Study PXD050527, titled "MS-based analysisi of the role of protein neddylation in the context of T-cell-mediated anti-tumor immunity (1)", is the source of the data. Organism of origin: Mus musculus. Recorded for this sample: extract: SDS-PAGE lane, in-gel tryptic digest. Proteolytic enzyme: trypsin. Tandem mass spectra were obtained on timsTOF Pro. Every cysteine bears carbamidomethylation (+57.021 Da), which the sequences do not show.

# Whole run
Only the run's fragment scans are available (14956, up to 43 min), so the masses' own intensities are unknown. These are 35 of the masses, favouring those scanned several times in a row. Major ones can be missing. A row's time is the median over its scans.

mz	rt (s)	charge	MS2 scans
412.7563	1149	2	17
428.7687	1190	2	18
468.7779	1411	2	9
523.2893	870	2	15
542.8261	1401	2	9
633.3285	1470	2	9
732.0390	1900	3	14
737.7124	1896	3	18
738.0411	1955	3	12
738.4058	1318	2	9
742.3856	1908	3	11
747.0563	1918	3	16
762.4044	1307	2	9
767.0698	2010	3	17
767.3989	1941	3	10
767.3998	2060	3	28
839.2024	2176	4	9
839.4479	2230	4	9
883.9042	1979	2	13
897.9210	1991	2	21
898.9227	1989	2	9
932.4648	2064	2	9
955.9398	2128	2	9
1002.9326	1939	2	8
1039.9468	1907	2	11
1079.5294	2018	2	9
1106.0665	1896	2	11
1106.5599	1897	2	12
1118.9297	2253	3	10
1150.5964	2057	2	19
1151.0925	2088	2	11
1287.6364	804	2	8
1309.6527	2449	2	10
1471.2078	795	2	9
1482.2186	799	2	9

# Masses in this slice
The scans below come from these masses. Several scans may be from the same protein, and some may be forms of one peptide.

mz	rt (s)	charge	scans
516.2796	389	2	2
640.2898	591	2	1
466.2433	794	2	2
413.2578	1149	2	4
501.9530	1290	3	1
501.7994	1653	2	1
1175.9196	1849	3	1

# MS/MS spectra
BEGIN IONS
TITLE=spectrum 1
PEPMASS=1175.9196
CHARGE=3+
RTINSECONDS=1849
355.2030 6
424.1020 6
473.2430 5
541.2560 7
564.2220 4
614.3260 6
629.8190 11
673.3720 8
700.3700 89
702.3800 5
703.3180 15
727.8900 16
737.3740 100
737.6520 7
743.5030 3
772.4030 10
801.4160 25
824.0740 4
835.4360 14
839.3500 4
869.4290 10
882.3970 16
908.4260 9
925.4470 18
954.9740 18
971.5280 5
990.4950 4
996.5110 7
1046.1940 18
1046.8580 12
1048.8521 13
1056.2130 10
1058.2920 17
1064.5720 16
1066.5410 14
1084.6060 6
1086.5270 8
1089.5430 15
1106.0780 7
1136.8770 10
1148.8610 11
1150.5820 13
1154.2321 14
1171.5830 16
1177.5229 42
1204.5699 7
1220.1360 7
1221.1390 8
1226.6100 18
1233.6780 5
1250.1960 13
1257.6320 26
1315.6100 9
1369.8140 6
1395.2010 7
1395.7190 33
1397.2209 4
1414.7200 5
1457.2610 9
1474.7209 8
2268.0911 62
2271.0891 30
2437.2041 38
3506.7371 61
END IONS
Fragment ions:
ion	m/z
y6	700.3700
y7	801.4160
y9	971.5280
y10	1084.6060
y14++	727.8900
y17++	925.4470
y21++	1086.5270
y24	2437.2041
y28++	1395.2010
b6	541.2560
b8	737.3740
b12	1089.5430
b14	1257.6320
b8-CH4SO	673.3720
internal PATMM[Dioxidation]	564.2220
Peptide call: GAM[Oxidation]PPAPVPPGTPAPPGPATMM[Dioxidation]PDGTLGLTPPTTER, probability 0.20 / GAM[Oxidation]PPAPVPPGTPAPPGPATM[Dioxidation]MPDGTLGLTPPTTER, probability 0.15
The doubt is over which residue is modified.
Source protein: Non-POU domain-containing octamer-binding protein (Nono, Q99K48), if the peptide is right

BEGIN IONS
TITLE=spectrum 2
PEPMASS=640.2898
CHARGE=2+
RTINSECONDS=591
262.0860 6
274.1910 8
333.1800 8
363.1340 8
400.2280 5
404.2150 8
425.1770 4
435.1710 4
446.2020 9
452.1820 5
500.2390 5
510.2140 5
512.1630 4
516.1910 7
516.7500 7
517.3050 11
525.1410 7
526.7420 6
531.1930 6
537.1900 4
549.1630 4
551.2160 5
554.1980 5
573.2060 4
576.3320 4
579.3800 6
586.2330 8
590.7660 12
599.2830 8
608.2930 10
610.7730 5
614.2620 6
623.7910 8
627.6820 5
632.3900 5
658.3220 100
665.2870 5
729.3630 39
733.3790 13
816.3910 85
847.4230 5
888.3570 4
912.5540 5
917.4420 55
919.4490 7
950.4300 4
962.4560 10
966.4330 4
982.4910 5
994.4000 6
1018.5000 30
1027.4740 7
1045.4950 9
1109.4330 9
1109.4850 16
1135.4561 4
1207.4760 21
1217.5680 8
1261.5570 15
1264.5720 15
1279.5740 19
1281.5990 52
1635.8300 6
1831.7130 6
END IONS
Fragment ions:
ion	m/z
y2	274.1910
y6	658.3220
y7	729.3630
y8	816.3910
y9	917.4420
y10	1018.5000
b2	262.0860
b3	363.1340
b5	551.2160
prec-CH4SO++	608.2930
prec	1279.5740
Peptide call: M[Oxidation]NTTSAPGDDVR, probability 0.99
Source protein: Dedicator of cytokinesis protein 2 (Dock2, Q8C3J5)

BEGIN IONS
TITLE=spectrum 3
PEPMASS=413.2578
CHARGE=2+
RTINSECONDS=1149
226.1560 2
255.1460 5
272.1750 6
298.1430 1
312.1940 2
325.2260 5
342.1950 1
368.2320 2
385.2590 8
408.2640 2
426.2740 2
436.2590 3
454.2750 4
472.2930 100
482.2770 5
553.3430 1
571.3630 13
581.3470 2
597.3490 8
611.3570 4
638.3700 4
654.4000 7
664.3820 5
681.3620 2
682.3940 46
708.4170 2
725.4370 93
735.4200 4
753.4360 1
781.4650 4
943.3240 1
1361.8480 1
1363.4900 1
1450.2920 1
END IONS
Fragment ions: no ion series assigned
Peptide call: not identified

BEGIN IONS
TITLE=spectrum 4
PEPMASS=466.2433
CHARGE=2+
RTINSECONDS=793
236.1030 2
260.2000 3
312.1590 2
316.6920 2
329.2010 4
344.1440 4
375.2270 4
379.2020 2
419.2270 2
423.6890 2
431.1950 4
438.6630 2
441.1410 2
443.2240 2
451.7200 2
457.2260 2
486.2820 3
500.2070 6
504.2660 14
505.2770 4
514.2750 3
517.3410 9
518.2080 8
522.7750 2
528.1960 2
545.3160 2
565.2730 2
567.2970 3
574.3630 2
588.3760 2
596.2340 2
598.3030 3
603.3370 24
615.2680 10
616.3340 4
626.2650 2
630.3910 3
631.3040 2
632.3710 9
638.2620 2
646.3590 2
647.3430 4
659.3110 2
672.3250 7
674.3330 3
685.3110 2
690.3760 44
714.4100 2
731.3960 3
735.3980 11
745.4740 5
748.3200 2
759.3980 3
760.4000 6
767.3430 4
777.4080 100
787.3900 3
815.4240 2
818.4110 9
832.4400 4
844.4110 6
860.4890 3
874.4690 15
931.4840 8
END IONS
Fragment ions:
ion	m/z
y2	260.2000
y3	375.2270
y4	504.2660
y5	603.3370
y6	690.3760
y7	777.4080
y8	874.4690
y7-H2O	759.3980
prec	931.4840
internal PSSVED	615.2680
Peptide call: GPSSVEDIK, probability 0.99
Source protein: Nucleophosmin (Npm1, Q61937)

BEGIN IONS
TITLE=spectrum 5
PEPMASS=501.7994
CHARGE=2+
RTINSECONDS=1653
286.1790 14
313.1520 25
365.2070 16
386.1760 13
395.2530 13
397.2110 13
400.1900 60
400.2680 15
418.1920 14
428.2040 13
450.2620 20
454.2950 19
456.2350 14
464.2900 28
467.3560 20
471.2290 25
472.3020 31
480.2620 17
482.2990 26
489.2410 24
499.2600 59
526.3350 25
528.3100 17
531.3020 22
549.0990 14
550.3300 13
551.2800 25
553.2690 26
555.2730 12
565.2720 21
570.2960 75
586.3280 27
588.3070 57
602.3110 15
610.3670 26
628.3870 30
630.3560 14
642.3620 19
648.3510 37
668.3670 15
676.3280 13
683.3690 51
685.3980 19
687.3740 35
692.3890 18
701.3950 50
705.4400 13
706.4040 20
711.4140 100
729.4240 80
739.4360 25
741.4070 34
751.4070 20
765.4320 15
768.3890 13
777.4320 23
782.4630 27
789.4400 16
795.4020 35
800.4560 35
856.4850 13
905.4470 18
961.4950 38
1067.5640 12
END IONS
Fragment ions: no ion series assigned
Peptide call: no peptide assigned

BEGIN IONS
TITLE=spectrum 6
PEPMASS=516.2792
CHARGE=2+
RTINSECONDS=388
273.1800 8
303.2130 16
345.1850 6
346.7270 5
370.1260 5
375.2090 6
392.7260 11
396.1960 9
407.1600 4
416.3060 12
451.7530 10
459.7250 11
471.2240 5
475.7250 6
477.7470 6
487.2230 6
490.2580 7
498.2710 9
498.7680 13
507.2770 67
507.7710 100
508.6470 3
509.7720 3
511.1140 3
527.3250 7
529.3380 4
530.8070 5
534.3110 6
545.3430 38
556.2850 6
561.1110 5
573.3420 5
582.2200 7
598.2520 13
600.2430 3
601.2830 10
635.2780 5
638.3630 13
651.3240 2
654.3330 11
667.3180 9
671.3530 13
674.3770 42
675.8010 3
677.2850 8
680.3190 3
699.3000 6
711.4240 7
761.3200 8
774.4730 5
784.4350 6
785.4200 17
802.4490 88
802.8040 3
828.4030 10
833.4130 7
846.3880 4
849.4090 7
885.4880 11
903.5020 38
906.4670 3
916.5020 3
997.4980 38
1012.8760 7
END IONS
Fragment ions:
ion	m/z
y2	303.2130
y3	416.3060
y4	545.3430
y4++	273.1800
y5	674.3770
y6	802.4490
y7	903.5020
b4	487.2230
y4-H2O	527.3250
y6-H2O	784.4350
y6-NH3	785.4200
y6-H2O++	392.7260
y7-H2O	885.4880
b5-H2O	598.2520
prec-H2O++	507.2770
prec-NH3++	507.7710
Peptide call: QTQEEIKR, probability 0.99
Source protein: Oxysterol-binding protein-related protein 8 (Osbpl8, B9EJ86)

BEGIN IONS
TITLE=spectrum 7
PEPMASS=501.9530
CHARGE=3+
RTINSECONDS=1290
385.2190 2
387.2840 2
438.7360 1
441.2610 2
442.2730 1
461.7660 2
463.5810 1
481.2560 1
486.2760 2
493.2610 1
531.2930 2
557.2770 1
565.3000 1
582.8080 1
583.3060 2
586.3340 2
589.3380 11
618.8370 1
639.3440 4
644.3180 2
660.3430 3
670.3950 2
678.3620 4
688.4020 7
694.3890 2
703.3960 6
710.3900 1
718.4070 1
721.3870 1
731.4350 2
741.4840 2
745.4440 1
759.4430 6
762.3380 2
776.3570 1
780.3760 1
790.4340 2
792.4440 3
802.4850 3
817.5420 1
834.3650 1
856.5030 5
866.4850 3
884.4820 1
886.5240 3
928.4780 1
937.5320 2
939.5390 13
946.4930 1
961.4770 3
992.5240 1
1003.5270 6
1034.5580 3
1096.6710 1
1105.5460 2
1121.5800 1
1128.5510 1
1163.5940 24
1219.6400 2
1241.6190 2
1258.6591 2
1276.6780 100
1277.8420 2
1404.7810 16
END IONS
Fragment ions:
ion	m/z
y4	531.2930
y5	678.3620
y8	1034.5580
y9	1163.5940
y10	1276.6780
y11	1404.7810
b6	670.3950
y3-NH3	385.2190
y5-H2O	660.3430
y7-NH3	946.4930
y10-H2O	1258.6591
y11-NH3++	694.3890
internal KLEA	442.2730
Peptide call: VKLEAERFENLR, probability 0.98
Source protein: Serine--tRNA ligase, cytoplasmic (Sars1, P26638)

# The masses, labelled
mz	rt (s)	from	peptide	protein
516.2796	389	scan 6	QTQEEIKR	Osbpl8
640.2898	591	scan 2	M[Oxidation]NTTSAPGDDVR	Dock2
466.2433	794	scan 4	GPSSVEDIK	Npm1
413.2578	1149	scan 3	not assigned	-
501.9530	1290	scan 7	VKLEAERFENLR	Sars1
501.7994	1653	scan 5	not assigned	-
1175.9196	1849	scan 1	GAM[Oxidation]PPAPVPPGTPAPPGPATMM[Dioxidation]PDGTLGLTPPTTER (only a guess)	Nono, if the peptide is right